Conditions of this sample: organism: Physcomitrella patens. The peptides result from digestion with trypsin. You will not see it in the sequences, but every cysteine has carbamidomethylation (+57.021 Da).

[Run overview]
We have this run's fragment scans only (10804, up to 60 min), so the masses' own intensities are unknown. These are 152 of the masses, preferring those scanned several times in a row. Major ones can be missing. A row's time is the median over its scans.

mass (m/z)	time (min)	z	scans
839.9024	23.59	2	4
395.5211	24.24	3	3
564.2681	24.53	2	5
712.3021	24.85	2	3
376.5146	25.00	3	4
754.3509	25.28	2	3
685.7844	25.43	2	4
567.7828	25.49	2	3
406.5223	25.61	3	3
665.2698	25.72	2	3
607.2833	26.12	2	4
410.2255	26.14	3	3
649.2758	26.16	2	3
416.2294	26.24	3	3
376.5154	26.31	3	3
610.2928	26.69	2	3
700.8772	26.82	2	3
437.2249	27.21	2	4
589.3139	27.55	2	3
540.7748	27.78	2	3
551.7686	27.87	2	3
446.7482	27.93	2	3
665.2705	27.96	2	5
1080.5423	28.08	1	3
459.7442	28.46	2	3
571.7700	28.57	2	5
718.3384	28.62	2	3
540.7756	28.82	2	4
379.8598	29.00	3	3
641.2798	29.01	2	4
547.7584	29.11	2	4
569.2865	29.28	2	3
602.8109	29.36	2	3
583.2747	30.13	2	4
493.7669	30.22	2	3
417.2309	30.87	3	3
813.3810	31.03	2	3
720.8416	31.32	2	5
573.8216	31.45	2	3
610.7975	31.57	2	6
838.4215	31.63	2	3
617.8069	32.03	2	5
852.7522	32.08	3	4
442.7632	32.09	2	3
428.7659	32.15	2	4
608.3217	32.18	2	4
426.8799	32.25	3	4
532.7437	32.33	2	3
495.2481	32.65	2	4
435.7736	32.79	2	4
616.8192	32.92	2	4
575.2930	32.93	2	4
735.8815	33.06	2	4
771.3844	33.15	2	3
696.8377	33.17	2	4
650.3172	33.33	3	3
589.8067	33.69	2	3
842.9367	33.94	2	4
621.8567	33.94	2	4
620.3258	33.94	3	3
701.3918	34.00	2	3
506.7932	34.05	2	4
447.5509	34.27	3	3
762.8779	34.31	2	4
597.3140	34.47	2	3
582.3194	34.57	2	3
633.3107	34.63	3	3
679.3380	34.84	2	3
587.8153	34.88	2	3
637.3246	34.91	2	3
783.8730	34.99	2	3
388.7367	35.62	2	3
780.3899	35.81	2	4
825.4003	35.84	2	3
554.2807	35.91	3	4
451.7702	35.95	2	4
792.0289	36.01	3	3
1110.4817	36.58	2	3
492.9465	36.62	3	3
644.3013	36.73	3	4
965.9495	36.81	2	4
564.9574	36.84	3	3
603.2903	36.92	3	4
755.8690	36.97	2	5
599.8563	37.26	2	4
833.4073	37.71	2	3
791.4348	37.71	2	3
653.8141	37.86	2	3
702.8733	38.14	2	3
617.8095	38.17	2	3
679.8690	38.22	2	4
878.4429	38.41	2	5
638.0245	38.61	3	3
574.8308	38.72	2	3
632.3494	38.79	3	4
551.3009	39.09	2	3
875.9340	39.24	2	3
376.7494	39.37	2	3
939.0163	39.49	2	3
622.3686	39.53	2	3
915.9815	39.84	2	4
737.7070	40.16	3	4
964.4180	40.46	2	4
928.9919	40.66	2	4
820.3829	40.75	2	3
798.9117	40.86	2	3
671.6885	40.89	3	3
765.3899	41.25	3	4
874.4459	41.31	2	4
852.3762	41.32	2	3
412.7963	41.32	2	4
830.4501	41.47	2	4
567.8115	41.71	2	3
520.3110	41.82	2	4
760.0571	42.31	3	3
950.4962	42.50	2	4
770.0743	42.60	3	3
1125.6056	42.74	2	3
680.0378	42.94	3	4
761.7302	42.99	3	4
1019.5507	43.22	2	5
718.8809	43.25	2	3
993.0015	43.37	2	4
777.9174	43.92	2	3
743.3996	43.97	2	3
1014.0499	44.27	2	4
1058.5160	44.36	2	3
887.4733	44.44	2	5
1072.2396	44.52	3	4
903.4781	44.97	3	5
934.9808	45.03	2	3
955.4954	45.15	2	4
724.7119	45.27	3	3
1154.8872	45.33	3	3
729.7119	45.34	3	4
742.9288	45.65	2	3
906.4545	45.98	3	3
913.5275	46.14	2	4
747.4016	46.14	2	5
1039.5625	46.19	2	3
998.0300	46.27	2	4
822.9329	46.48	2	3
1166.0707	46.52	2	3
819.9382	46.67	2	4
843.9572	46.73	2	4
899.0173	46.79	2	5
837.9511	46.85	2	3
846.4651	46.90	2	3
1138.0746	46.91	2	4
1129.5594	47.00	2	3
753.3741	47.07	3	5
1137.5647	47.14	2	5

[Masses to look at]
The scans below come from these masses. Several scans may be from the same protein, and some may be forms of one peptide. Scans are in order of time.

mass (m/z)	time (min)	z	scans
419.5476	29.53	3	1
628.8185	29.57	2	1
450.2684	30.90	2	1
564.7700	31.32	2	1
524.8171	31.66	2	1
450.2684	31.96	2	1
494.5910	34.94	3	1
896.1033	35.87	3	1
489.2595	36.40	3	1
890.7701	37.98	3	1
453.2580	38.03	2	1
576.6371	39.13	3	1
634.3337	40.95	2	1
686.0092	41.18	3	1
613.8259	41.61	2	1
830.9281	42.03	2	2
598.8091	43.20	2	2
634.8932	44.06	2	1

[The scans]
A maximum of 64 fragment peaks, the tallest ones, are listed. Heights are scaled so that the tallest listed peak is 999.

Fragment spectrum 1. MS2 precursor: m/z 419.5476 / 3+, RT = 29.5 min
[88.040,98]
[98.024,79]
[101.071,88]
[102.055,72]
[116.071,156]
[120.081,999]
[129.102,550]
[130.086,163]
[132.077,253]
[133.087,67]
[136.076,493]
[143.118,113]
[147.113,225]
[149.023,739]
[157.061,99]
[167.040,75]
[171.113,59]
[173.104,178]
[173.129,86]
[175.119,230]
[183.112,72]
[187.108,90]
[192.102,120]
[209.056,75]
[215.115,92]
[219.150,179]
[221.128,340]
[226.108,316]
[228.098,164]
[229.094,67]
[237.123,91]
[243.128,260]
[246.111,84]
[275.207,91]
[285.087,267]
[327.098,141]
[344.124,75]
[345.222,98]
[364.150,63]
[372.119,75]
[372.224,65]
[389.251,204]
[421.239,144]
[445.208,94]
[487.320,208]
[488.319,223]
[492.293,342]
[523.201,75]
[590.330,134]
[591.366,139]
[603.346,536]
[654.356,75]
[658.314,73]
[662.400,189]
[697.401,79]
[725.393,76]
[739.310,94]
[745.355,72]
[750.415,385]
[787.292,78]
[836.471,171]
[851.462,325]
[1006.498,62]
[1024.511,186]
What each peak is: 147.113 is y1 +K, 275.207 is y2 +K, 389.251 is y3 +N, 488.319 is y4 +V, 603.346 is y5 +D, 750.415 is y6 +F, 851.462 is y7 +T, 129.102 is y1-H2O, 130.086 is y1-NH3, 372.224 is y3-NH3, 215.115 is a2, 364.150 is TFD internal, 88.040 is imm(D), 101.071 is imm(Q), 120.081 is imm(F), 136.076 is imm(Y)
Rank 1: NQYTFDVNKK (prob. 99%)
From: Large ribosomal subunit protein uL23c (rpl23, Q6YXK5, Physcomitrium patens)

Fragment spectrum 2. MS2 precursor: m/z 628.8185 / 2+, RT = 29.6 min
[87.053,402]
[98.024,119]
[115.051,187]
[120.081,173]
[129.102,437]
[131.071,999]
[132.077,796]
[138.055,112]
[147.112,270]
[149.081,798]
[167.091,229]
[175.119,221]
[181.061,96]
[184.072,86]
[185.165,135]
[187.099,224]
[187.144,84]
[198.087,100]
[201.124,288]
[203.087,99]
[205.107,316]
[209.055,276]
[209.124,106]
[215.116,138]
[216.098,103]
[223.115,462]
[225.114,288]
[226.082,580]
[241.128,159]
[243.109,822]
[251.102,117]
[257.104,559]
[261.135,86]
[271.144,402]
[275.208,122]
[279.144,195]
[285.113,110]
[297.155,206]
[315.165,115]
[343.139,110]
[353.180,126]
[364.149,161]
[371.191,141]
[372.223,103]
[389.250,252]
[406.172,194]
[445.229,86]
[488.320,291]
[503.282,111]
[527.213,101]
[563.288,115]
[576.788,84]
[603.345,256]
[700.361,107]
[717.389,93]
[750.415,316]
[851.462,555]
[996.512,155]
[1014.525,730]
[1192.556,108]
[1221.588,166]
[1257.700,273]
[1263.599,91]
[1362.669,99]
The same neutral mass as scan 1, in a different charge state and at about the same time. The peaks in common include scan 1's y1, y2, y3, y4, y5, y6 and y7.
What each peak is: 147.112 is y1 +K, 275.208 is y2 +K, 389.250 is y3 +N, 488.320 is y4 +V, 603.345 is y5 +D, 750.415 is y6 +F, 851.462 is y7 +T, 1014.525 is y8 +Y, 243.109 is b2 +NQ, 406.172 is b3 +Y, 129.102 is y1-H2O, 372.223 is y3-NH3, 996.512 is y8-H2O, 563.288 is y9-NH3++, 226.082 is b2-NH3, 215.116 is a2, 364.149 is TFD internal, 527.213 is YTFD internal, 120.081 is imm(F)
Rank 1: NQYTFDVNKK (prob. 99%)
From: Large ribosomal subunit protein uL23c (rpl23, Q6YXK5, Physcomitrium patens)

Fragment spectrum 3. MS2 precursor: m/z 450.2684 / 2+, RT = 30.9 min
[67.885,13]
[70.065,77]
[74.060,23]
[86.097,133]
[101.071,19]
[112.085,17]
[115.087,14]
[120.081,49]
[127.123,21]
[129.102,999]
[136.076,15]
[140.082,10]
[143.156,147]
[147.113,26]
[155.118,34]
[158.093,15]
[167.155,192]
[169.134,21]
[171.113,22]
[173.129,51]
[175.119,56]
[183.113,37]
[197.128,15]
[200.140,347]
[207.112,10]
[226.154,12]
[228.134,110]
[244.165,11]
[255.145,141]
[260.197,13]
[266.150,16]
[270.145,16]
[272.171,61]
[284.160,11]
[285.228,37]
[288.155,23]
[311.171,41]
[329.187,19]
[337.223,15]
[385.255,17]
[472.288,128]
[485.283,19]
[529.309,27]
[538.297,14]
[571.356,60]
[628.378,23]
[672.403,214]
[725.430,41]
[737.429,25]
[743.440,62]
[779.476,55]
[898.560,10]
What each peak is: 175.119 is y1 +R, 272.171 is y2 +P, 385.255 is y3 +I, 200.140 is b2 +KA, 628.378 is b6, 725.430 is b7 +P, 158.093 is y1-NH3, 255.145 is y2-NH3, 183.113 is b2-NH3, 70.065 is imm(P), 86.097 is imm(L/I)
Rank 1: KADSIIPR (prob. 55%); or something else (prob. 45%)
From: Uncharacterized protein (PHYPA_011927, A0A2K1K8C6, Physcomitrium patens), if the peptide is right

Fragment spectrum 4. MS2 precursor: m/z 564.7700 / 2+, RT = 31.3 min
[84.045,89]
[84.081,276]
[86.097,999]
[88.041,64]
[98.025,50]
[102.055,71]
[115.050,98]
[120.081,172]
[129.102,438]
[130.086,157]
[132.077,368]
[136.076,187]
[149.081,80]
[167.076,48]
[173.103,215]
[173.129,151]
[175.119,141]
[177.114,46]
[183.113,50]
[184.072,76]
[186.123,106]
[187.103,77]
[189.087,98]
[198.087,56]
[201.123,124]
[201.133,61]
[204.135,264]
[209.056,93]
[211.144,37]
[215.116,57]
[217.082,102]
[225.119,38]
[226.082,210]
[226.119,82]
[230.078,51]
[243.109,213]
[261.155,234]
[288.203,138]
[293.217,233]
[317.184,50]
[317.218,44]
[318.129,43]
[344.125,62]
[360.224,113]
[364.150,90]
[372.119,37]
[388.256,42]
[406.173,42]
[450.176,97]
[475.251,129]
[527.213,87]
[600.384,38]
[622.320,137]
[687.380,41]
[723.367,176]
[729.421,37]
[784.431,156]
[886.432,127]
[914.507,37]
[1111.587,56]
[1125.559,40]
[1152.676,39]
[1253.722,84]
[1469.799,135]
Relative to scan 1, this peptide measures about 128.10 Da lighter. Moved by the same mass: that scan's y3 to 261.155 (y2 here), y4 to 360.224 (y3 here), y5 to 475.251 (y4 here), y6 to 622.320 (y5 here), y7 to 723.367 (y6 here).
What each peak is: 261.155 is y2 +NK, 360.224 is y3 +V, 475.251 is y4 +D, 622.320 is y5 +F, 723.367 is y6 +T, 886.432 is y7 +Y, 243.109 is b2 +NQ, 406.173 is b3 +Y, 129.102 is y1-H2O, 130.086 is y1-NH3, 226.082 is b2-NH3, 215.116 is a2, 364.150 is TFD internal, 527.213 is YTFD internal, 84.045 is imm(Q-NH3), 84.081 is imm(K-NH3), 88.041 is imm(D), 120.081 is imm(F), 136.076 is imm(Y)
Rank 1: NQYTFDVNK (prob. 99%)
From: Large ribosomal subunit protein uL23c (rpl23, Q6YXK5, Physcomitrium patens)

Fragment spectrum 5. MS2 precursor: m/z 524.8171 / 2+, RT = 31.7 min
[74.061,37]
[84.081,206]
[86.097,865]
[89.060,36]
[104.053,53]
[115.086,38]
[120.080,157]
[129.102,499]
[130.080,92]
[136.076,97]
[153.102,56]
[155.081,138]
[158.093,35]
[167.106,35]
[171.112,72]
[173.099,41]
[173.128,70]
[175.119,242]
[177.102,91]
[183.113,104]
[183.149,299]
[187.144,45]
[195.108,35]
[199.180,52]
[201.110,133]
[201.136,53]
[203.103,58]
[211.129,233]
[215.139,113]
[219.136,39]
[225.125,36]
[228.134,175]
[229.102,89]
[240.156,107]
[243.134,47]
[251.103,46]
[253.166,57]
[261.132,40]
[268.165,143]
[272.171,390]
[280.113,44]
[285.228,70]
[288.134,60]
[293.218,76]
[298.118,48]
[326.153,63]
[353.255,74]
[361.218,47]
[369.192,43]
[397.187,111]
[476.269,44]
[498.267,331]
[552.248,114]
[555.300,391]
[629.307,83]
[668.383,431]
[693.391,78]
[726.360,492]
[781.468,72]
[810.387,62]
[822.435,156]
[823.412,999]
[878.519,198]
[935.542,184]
What each peak is: 175.119 is y1 +R, 361.218 is y3 +SV, 555.300 is y5 +GH, 668.383 is y6 +I, 781.468 is y7 +I, 878.519 is y8 +P, 935.542 is y9 +G, 171.112 is b2 +IG, 268.165 is b3 +P, 158.093 is y1-NH3, 153.102 is b2-H2O, 86.097 is imm(L/I)
Rank 1: IGPIIGHSVR (prob. 99%)
From: Large ribosomal subunit protein uL23c (rpl23, Q6YXK5, Physcomitrium patens)

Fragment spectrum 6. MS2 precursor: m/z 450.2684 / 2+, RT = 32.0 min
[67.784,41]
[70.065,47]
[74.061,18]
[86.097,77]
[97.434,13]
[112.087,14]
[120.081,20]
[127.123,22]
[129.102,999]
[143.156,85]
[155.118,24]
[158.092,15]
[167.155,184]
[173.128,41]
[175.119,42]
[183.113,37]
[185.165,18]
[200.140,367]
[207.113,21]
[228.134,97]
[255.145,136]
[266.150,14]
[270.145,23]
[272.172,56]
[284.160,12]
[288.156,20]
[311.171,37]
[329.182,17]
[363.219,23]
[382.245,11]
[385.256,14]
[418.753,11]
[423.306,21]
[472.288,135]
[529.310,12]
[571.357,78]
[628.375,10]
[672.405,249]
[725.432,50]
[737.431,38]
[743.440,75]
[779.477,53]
What each peak is: 175.119 is y1 +R, 272.172 is y2 +P, 385.256 is y3 +I, 200.140 is b2 +KA, 363.219 is b7++, 158.092 is y1-NH3, 255.145 is y2-NH3, 183.113 is b2-NH3, 70.065 is imm(P), 86.097 is imm(L/I), 112.087 is imm(R-NH3)
Rank 1: KADSIIPR (prob. 40%); or MRARLPR (prob. 25%); or something else (prob. 35%)
From: Uncharacterized protein (PHYPA_011927, A0A2K1K8C6, Physcomitrium patens), if the peptide is right

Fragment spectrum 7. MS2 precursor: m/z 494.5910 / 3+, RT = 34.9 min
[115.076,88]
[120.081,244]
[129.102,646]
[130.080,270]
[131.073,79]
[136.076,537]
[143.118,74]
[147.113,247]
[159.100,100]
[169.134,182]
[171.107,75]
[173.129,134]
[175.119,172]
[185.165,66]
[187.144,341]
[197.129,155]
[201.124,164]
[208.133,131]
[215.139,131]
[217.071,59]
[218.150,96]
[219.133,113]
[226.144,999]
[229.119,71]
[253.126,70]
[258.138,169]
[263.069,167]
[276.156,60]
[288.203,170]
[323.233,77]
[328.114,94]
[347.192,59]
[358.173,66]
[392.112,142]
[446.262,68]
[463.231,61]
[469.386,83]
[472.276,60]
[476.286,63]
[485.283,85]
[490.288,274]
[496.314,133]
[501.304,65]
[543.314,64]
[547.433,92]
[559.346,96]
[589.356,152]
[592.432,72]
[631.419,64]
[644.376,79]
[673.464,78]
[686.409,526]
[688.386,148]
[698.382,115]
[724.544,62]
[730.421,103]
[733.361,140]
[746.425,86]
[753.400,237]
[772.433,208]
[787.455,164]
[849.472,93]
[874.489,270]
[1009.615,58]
What each peak is: 147.113 is y1 +K, 276.156 is y2 +E, 490.288 is y4 +LT, 589.356 is y5 +V, 686.409 is y6 +P, 849.472 is y7 +Y, 263.069 is b2 +M(+15.99)D, 392.112 is b3 +E, 129.102 is y1-H2O, 472.276 is y4-H2O, 328.114 is b3-CH4SO, 136.076 is imm(Y)
Rank 1: M(+15.99)DEIKYPVLTEK (prob. 99%)
From: Large ribosomal subunit protein uL23c (rpl23, Q6YXK5, Physcomitrium patens)

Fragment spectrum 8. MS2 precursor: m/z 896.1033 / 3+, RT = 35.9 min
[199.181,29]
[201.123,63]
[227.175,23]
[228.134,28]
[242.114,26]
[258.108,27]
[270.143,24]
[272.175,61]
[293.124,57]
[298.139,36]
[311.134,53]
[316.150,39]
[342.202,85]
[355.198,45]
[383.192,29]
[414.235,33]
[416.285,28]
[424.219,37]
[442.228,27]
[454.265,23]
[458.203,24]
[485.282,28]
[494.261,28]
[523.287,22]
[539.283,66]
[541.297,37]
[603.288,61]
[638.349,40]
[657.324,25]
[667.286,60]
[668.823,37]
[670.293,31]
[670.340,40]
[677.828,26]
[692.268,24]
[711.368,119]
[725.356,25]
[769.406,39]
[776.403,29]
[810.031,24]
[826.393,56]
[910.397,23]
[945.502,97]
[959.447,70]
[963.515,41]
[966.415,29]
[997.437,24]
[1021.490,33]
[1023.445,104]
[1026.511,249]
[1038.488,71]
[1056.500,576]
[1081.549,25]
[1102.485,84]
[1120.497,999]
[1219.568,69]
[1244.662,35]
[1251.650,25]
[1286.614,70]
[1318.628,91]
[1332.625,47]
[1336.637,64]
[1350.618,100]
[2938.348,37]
What each peak is: 966.415 is y8, 1023.445 is y9 +G, 1120.497 is y10 +P, 1219.568 is y11 +V, 959.447 is y18++, 201.123 is b2 +VT, 316.150 is b3 +D, 670.340 is b6 +PEK, 769.406 is b7 +V, 1026.511 is b9 +QE, 677.828 is b13++, 494.261 is y4-CH4SO, 657.324 is y5-CH4SO, 1056.500 is y10-CH4SO, 1102.485 is y10-H2O, 298.139 is b3-H2O, 1336.637 is b13-H2O, 668.823 is b13-H2O++, 228.134 is VQ internal, 242.114 is PGS internal, 258.108 is QE internal, 355.198 is PEK internal, 442.228 is PGSSL internal, 454.265 is PEKV internal, 541.297 is PGSSLV internal, 711.368 is PEKVQE internal
Rank 1: VTDPEKVQEPGSSLVPGGTSYM(+15.99)TYK (prob. 90%)
From: PX domain-containing protein (LOC112278898, A0A2K1L4A0, Physcomitrium patens)

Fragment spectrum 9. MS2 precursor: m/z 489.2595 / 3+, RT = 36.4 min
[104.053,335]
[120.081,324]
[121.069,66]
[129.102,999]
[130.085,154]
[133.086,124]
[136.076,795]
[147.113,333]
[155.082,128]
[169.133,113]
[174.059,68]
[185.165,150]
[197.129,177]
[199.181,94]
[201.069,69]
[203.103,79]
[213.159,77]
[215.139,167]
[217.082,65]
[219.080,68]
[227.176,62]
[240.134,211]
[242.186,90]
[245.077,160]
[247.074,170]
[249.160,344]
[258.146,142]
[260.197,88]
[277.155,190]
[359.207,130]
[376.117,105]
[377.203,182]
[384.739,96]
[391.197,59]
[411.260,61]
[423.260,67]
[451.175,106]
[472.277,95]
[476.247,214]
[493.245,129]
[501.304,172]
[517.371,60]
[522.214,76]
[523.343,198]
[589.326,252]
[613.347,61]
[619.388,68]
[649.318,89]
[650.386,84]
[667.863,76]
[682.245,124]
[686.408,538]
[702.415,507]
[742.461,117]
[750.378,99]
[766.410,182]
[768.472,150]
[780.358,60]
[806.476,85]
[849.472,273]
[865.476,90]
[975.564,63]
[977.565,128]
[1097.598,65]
Compared with scan 7, this peptide measures about 15.99 Da lighter. The peaks in common include that scan's y1, y6 and y7. Shifted by that mass: that scan's b2 to 247.074, b3 to 376.117.
What each peak is: 147.113 is y1 +K, 377.203 is y3 +TE, 686.408 is y6 +PVL, 849.472 is y7 +Y, 977.565 is y8 +K, 667.863 is y11++ +DEI, 247.074 is b2 +MD, 376.117 is b3 +E, 780.358 is b6 +IKY, 129.102 is y1-H2O, 130.085 is y1-NH3, 258.146 is y2-H2O, 472.277 is y4-H2O, 219.080 is a2, 411.260 is PVLT internal, 104.053 is imm(M), 136.076 is imm(Y)
Rank 1: MDEIKYPVLTEK (prob. 99%)
From: Large ribosomal subunit protein uL23c (rpl23, Q6YXK5, Physcomitrium patens)
Likely co-fragmented peptide: LYLIATER (2+, m/z 489.79): 277.155 is b2, 476.247 is y4, 589.326 is y5, 702.415 is y6, 865.476 is y7

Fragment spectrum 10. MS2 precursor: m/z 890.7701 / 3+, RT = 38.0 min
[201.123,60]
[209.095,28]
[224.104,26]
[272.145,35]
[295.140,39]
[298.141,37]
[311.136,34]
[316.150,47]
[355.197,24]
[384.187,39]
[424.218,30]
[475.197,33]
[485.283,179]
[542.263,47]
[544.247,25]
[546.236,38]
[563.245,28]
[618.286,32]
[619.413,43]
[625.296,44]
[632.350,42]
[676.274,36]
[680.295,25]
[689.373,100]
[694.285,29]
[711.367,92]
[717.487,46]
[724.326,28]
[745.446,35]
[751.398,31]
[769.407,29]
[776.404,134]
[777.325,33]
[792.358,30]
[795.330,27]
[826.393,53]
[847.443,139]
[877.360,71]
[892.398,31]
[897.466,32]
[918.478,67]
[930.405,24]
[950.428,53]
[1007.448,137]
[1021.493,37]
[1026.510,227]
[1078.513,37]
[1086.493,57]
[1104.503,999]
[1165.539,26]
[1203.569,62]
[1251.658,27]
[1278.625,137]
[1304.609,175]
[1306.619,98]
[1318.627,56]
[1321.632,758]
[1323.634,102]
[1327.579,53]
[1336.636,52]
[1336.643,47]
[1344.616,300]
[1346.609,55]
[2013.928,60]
Against scan 8, this peptide measures about 16.00 Da lighter. Shared peaks include scan 8's b2, b3, b7 and b9. Moved by the same mass: scan 8's y8 to 950.428, y9 to 1007.448, y10 to 1104.503, y11 to 1203.569.
What each peak is: 542.263 is y4, 792.358 is y6 +SY, 950.428 is y8 +GT, 1007.448 is y9 +G, 1104.503 is y10 +P, 1203.569 is y11 +V, 201.123 is b2 +VT, 316.150 is b3 +D, 769.407 is b7, 897.466 is b8 +Q, 1026.510 is b9 +E, 1086.493 is y10-H2O, 544.247 is y10-NH3++, 298.141 is b3-H2O, 751.398 is b7-H2O, 1336.636 is b13-H2O, 355.197 is PEK internal, 563.245 is PGGTSY internal, 711.367 is PEKVQE internal
Rank 1: VTDPEKVQEPGSSLVPGGTSYMTYK (prob. 90%)
From: PX domain-containing protein (LOC112278898, A0A2K1L4A0, Physcomitrium patens)

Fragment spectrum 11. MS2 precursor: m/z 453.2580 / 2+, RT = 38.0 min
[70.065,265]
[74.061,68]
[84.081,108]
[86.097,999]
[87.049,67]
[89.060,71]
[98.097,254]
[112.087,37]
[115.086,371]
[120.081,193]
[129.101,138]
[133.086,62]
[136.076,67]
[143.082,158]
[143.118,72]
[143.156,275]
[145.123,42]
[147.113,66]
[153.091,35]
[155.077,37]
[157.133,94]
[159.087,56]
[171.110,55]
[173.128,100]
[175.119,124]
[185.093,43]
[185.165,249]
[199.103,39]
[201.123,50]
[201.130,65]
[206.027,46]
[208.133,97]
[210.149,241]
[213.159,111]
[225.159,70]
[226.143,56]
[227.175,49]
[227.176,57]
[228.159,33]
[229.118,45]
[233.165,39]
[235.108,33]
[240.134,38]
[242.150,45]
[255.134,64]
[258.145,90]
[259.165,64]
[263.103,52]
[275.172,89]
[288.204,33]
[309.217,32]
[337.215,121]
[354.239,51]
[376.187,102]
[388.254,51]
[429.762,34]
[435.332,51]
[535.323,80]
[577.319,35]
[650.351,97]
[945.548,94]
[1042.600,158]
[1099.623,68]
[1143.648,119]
What each peak is: 147.113 is y1 +K, 275.172 is y2 +Q, 388.254 is y3 +L, 535.323 is y4 +F, 650.351 is y5 +D, 143.082 is b2 +AA, 129.101 is y1-H2O, 258.145 is y2-NH3, 115.086 is a2, 376.187 is LDF internal, 84.081 is imm(K-NH3), 86.097 is imm(L/I), 120.081 is imm(F)
Rank 1: AALDFLQK (prob. 99%)
From: DRBM domain-containing protein (LOC112294718, A0A2K1J2H2, Physcomitrium patens)

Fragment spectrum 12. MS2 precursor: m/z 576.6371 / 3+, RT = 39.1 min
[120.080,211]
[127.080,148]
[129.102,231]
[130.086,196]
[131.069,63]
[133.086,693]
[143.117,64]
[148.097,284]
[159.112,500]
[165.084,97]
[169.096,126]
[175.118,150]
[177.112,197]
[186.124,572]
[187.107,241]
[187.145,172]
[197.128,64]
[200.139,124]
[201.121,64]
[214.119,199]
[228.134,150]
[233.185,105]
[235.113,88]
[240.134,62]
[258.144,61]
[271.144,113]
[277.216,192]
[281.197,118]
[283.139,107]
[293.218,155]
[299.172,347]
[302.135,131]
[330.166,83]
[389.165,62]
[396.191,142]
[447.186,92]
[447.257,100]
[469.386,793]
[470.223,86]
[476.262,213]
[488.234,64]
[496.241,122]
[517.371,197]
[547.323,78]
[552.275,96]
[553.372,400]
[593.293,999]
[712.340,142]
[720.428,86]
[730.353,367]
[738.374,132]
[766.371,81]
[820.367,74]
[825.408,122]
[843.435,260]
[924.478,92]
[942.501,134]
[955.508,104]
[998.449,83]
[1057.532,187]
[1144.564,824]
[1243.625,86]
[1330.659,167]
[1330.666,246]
What each peak is: 496.241 is y4, 593.293 is y5 +P, 730.353 is y6 +H, 843.435 is y7 +I, 942.501 is y8 +V, 1057.532 is y9 +D, 1144.564 is y10 +S, 1243.625 is y11 +V, 1330.666 is y12 +S, 299.172 is b3 +ALN, 129.102 is y1-H2O, 130.086 is y1-NH3, 258.144 is y2-H2O, 712.340 is y6-H2O, 302.135 is VSD internal, 389.165 is SVSD internal, 447.186 is PGYE internal
Rank 1: ALNVSVSDVIHPGYEK (prob. 99%)
From: J domain-containing protein (LOC112292523, A9SIP0, Physcomitrium patens)

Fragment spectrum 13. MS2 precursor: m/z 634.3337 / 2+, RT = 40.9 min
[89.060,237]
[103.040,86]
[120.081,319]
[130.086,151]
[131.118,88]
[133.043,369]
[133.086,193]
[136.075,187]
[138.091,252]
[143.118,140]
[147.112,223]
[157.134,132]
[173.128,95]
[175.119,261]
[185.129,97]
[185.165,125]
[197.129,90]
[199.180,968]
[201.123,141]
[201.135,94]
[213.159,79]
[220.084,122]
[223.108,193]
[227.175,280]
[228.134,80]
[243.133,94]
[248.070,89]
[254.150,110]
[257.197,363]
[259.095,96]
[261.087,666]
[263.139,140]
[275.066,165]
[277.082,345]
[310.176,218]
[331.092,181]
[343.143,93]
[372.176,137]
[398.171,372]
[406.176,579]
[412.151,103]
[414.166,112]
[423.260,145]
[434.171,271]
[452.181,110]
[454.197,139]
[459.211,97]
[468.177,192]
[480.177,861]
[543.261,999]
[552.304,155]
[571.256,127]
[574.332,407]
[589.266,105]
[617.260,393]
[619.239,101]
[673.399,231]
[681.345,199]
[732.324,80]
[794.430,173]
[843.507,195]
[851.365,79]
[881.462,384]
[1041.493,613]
What each peak is: 147.112 is y1 +K, 310.176 is y2 +Y, 423.260 is y3 +I, 552.304 is y4 +E, 681.345 is y5 +E, 794.430 is y6 +L, 881.462 is y7 +S, 1041.493 is y8 +C, 227.175 is b2 +LL, 130.086 is y1-NH3, 199.180 is a2, 372.176 is LEE internal, 459.211 is SLEE internal, 133.043 is imm(C(cam)), 136.075 is imm(Y)
Rank 1: LLCSLEEIYK (prob. 95%)
From: J domain-containing protein (LOC112292523, A9SIP0, Physcomitrium patens)

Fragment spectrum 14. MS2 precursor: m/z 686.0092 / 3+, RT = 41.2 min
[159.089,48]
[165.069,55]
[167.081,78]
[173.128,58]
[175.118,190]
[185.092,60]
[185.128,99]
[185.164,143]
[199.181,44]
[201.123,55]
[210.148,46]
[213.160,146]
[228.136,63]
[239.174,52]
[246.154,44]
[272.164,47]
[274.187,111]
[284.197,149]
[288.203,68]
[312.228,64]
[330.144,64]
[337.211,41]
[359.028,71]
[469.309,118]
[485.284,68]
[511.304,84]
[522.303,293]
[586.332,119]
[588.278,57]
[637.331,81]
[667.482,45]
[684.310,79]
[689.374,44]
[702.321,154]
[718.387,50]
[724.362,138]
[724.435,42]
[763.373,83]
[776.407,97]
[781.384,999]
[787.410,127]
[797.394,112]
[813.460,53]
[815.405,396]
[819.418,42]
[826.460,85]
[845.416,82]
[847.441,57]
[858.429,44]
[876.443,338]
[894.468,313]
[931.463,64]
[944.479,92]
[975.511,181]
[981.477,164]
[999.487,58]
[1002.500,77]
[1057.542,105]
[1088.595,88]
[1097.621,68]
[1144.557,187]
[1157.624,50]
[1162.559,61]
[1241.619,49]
What each peak is: 175.118 is y1 +R, 274.187 is y2 +V, 522.303 is y4 +FT, 637.331 is y5 +D, 724.362 is y6 +S, 781.384 is y7 +G, 894.468 is y8 +L, 1144.557 is y10 +SY, 1241.619 is y11 +P, 588.278 is b5, 702.321 is b6 +N, 815.405 is b7 +I, 999.487 is b9 +PS, 1162.559 is b10 +Y, 763.373 is y7-H2O, 845.416 is y15-NH3++, 684.310 is b6-H2O, 797.394 is b7-H2O, 981.477 is b9-H2O, 787.410 is a7, 167.081 is PS-H2O internal, 173.128 is TV-CO internal, 185.092 is PS internal, 201.123 is TV internal, 228.136 is NI internal
Rank 1: FTTHTNIPSYLGSDFTVR (prob. 99%)
From: PX domain-containing protein (LOC112278898, A0A2K1L4A0, Physcomitrium patens)
Likely co-fragmented peptide: IAVLVGTITDDVR (2+, m/z 686.40): 185.128 is b2, 284.197 is b3, 819.418 is y7, 876.443 is y8, 975.511 is y9, 1088.595 is y10

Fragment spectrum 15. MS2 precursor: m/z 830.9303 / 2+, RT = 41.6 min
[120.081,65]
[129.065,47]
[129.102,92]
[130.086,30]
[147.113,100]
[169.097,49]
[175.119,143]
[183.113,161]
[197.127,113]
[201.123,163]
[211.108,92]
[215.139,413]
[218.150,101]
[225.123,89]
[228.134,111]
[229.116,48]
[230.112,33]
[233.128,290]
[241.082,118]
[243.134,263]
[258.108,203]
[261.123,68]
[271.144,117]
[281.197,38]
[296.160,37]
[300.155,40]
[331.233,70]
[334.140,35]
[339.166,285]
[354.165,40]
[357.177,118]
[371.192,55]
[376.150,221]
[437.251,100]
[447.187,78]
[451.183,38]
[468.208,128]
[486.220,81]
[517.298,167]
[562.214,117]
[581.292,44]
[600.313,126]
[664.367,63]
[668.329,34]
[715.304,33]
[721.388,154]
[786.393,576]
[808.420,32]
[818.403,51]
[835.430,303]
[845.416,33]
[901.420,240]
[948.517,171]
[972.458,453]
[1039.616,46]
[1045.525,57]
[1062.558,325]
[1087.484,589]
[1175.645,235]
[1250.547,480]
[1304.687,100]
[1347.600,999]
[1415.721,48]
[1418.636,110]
What each peak is: 147.113 is y1 +K, 218.150 is y2 +A, 331.233 is y3 +L, 517.298 is y5 +GE, 664.367 is y6 +F, 721.388 is y7 +G, 835.430 is y8 +N, 948.517 is y9 +I, 1062.558 is y10 +N, 1175.645 is y11 +L, 1304.687 is y12 +E, 229.116 is b2 +EV, 357.177 is b3 +Q, 486.220 is b4 +E, 129.102 is y1-H2O, 130.086 is y1-NH3, 818.403 is y8-NH3, 1045.525 is y10-NH3, 1415.721 is y13-NH3, 211.108 is b2-H2O, 339.166 is b3-H2O, 468.208 is b4-H2O, 581.292 is b5-H2O, 808.420 is b7-H2O, 201.123 is a2, 300.155 is GEL internal, 334.140 is FGE internal, 371.192 is QEL internal, 120.081 is imm(F)
Rank 1: EVQELNINGFGELAK (prob. 99%)
From: IAA-alanine resistance protein 1 (LOC112289773, A0A2K1JS15, Physcomitrium patens)
Likely co-fragmented peptide: ELAPYDADWYYVR (2+, m/z 830.89): 175.119 is y1, 243.134 is b2, 437.251 is y3, 600.313 is y4, 786.393 is y5, 901.420 is y6, 972.458 is y7, 1087.484 is y8, 1250.547 is y9, 1347.600 is y10, 1418.636 is y11

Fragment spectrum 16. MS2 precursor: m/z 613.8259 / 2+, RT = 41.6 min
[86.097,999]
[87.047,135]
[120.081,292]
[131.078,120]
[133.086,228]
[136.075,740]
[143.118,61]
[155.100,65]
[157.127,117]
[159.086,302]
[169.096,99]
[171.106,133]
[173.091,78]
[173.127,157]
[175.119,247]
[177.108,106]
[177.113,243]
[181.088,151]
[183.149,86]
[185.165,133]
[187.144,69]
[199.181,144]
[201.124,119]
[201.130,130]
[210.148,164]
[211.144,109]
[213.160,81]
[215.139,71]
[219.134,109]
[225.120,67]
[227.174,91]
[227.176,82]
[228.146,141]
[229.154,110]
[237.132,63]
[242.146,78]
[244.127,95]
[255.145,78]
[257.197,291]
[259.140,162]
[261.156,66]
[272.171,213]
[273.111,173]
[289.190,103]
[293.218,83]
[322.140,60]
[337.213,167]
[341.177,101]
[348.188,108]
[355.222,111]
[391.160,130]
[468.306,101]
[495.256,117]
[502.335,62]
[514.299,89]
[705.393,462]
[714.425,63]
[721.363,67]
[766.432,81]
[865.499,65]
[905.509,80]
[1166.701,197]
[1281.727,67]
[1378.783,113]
What each peak is: 261.156 is y2 +NK, 348.188 is y3 +S, 495.256 is y4 +F, 705.393 is y6 +PL, 905.509 is y8 +SI, 322.140 is b3 +TGY, 244.127 is y2-NH3, 391.160 is b4-H2O, 86.097 is imm(L/I), 120.081 is imm(F), 136.075 is imm(Y)
Rank 1: TGYSIPLFSNK (prob. 99%)
From: Large ribosomal subunit protein uL23c (rpl23, Q6YXK5, Physcomitrium patens)

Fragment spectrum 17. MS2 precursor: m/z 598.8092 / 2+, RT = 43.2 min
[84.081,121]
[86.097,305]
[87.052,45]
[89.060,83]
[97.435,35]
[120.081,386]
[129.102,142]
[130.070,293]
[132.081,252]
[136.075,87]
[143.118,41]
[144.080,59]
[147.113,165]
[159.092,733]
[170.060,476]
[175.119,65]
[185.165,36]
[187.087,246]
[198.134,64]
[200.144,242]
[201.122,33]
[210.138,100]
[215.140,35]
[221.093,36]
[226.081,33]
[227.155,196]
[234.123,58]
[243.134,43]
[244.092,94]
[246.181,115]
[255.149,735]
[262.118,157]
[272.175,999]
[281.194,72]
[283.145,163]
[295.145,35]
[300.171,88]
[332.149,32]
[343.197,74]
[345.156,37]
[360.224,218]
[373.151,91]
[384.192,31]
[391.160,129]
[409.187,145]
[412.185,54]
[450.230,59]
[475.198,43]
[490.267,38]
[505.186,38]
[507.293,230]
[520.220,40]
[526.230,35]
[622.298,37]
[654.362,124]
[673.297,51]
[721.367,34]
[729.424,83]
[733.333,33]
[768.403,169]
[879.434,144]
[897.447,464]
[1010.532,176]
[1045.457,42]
What each peak is: 147.113 is y1 +K, 246.181 is y2 +V, 360.224 is y3 +N, 507.293 is y4 +F, 654.362 is y5 +F, 768.403 is y6 +N, 897.447 is y7 +E, 1010.532 is y8 +I, 300.171 is b2 +WI, 129.102 is y1-H2O, 343.197 is y3-NH3, 490.267 is y4-NH3, 879.434 is y7-H2O, 526.230 is b4-NH3, 673.297 is b5-NH3, 272.175 is a2, 215.140 is IE-CO internal, 226.081 is EN-H2O internal, 234.123 is NF-CO internal, 243.134 is IE internal, 244.092 is EN internal, 262.118 is NF internal, 295.145 is FF internal, 373.151 is ENF-H2O internal, 391.160 is ENF internal, 409.187 is NFF internal, 84.081 is imm(K-NH3), 86.097 is imm(L/I), 120.081 is imm(F), 159.092 is imm(W)
Rank 1: WIENFFNVK (prob. 99%)
From: Large ribosomal subunit protein uL23c (rpl23, Q6YXK5, Physcomitrium patens)

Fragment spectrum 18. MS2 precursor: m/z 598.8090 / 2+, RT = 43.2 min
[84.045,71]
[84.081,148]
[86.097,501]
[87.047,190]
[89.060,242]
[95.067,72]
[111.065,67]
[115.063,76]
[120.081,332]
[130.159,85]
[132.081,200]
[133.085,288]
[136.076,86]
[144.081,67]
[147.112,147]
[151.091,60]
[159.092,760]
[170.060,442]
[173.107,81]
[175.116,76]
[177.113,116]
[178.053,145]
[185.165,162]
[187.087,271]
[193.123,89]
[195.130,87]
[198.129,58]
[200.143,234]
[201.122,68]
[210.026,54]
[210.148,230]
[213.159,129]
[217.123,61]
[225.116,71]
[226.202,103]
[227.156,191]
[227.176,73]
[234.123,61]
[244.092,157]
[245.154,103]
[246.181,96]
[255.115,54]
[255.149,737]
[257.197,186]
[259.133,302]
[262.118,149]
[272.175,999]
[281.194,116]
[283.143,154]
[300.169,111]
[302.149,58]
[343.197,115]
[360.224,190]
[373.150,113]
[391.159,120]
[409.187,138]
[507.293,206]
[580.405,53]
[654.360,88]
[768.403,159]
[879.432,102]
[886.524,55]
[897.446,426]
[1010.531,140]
The same precursor as scan 17 and at about the same time. Recurring here: that scan's y1, y2, y3, y4, y5, y6, y7 and y8.
What each peak is: 147.112 is y1 +K, 246.181 is y2 +V, 360.224 is y3 +N, 507.293 is y4 +F, 654.360 is y5 +F, 768.403 is y6 +N, 897.446 is y7 +E, 1010.531 is y8 +I, 300.169 is b2 +WI, 343.197 is y3-NH3, 879.432 is y7-H2O, 272.175 is a2, 373.150 is ENF-H2O internal, 391.159 is ENF internal, 409.187 is NFF internal, 84.045 is imm(E-H2O), 84.081 is imm(K-NH3), 86.097 is imm(L/I), 120.081 is imm(F), 159.092 is imm(W)
Rank 1: WIENFFNVK (prob. 99%)
From: Large ribosomal subunit protein uL23c (rpl23, Q6YXK5, Physcomitrium patens)

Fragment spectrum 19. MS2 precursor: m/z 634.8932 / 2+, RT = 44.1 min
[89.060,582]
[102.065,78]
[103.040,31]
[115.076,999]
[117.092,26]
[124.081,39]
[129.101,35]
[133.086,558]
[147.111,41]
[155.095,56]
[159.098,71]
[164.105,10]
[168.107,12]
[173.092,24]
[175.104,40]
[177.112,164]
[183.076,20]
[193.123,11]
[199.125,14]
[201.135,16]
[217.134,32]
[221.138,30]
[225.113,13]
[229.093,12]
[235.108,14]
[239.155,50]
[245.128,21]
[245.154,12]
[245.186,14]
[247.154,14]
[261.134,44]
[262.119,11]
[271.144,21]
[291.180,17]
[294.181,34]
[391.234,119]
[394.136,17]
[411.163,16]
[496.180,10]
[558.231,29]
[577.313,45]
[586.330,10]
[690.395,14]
What each peak is: no assignments
Rank 1: unidentified

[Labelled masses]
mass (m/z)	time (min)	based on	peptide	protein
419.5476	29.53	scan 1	NQYTFDVNKK	rpl23
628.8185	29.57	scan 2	NQYTFDVNKK	rpl23
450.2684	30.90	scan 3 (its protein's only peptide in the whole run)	KADSIIPR (uncertain)	Uncharacterized protein (A0A2K1K8C6), if the peptide is right (rests on one peptide)
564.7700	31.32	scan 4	NQYTFDVNK	rpl23
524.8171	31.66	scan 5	IGPIIGHSVR	rpl23
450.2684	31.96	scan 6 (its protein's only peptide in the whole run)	KADSIIPR (only a guess)	Uncharacterized protein (A0A2K1K8C6), if the peptide is right (rests on one peptide)
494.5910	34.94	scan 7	M(+15.99)DEIKYPVLTEK	rpl23
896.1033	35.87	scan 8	VTDPEKVQEPGSSLVPGGTSYM(+15.99)TYK	PX domain-containing protein (A0A2K1L4A0)
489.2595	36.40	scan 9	MDEIKYPVLTEK	rpl23
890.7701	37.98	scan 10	VTDPEKVQEPGSSLVPGGTSYMTYK	PX domain-containing protein (A0A2K1L4A0)
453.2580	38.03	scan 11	AALDFLQK	DRBM domain-containing protein (A0A2K1J2H2)
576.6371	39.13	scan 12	ALNVSVSDVIHPGYEK	J domain-containing protein (A9SIP0)
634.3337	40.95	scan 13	LLCSLEEIYK	J domain-containing protein (A9SIP0)
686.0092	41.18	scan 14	FTTHTNIPSYLGSDFTVR	PX domain-containing protein (A0A2K1L4A0)
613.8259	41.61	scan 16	TGYSIPLFSNK	rpl23
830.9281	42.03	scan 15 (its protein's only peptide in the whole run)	EVQELNINGFGELAK	IAA-alanine resistance protein 1 (A0A2K1JS15) (rests on one peptide)
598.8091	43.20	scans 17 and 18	WIENFFNVK	rpl23
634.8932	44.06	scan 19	unknown	-

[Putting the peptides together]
- Scans 1, 2, 4, 5, 7, 9, 16, 17 and 18: 6 peptides of Large ribosomal subunit protein uL23c (rpl23, Q6YXK5, Physcomitrium patens). These scans cover residues 1-12, 20-29, 38-46, 62-71 and 81-91 of its 91 residues.
- Scans 8, 10 and 14: 2 peptides of PX domain-containing protein (LOC112278898, A0A2K1L4A0, Physcomitrium patens). These scans cover residues 136-178 of its 574 residues.
- Scans 12 and 13: 2 peptides of J domain-containing protein (LOC112292523, A9SIP0, Physcomitrium patens). These scans cover residues 182-191 and 293-308 of its 353 residues.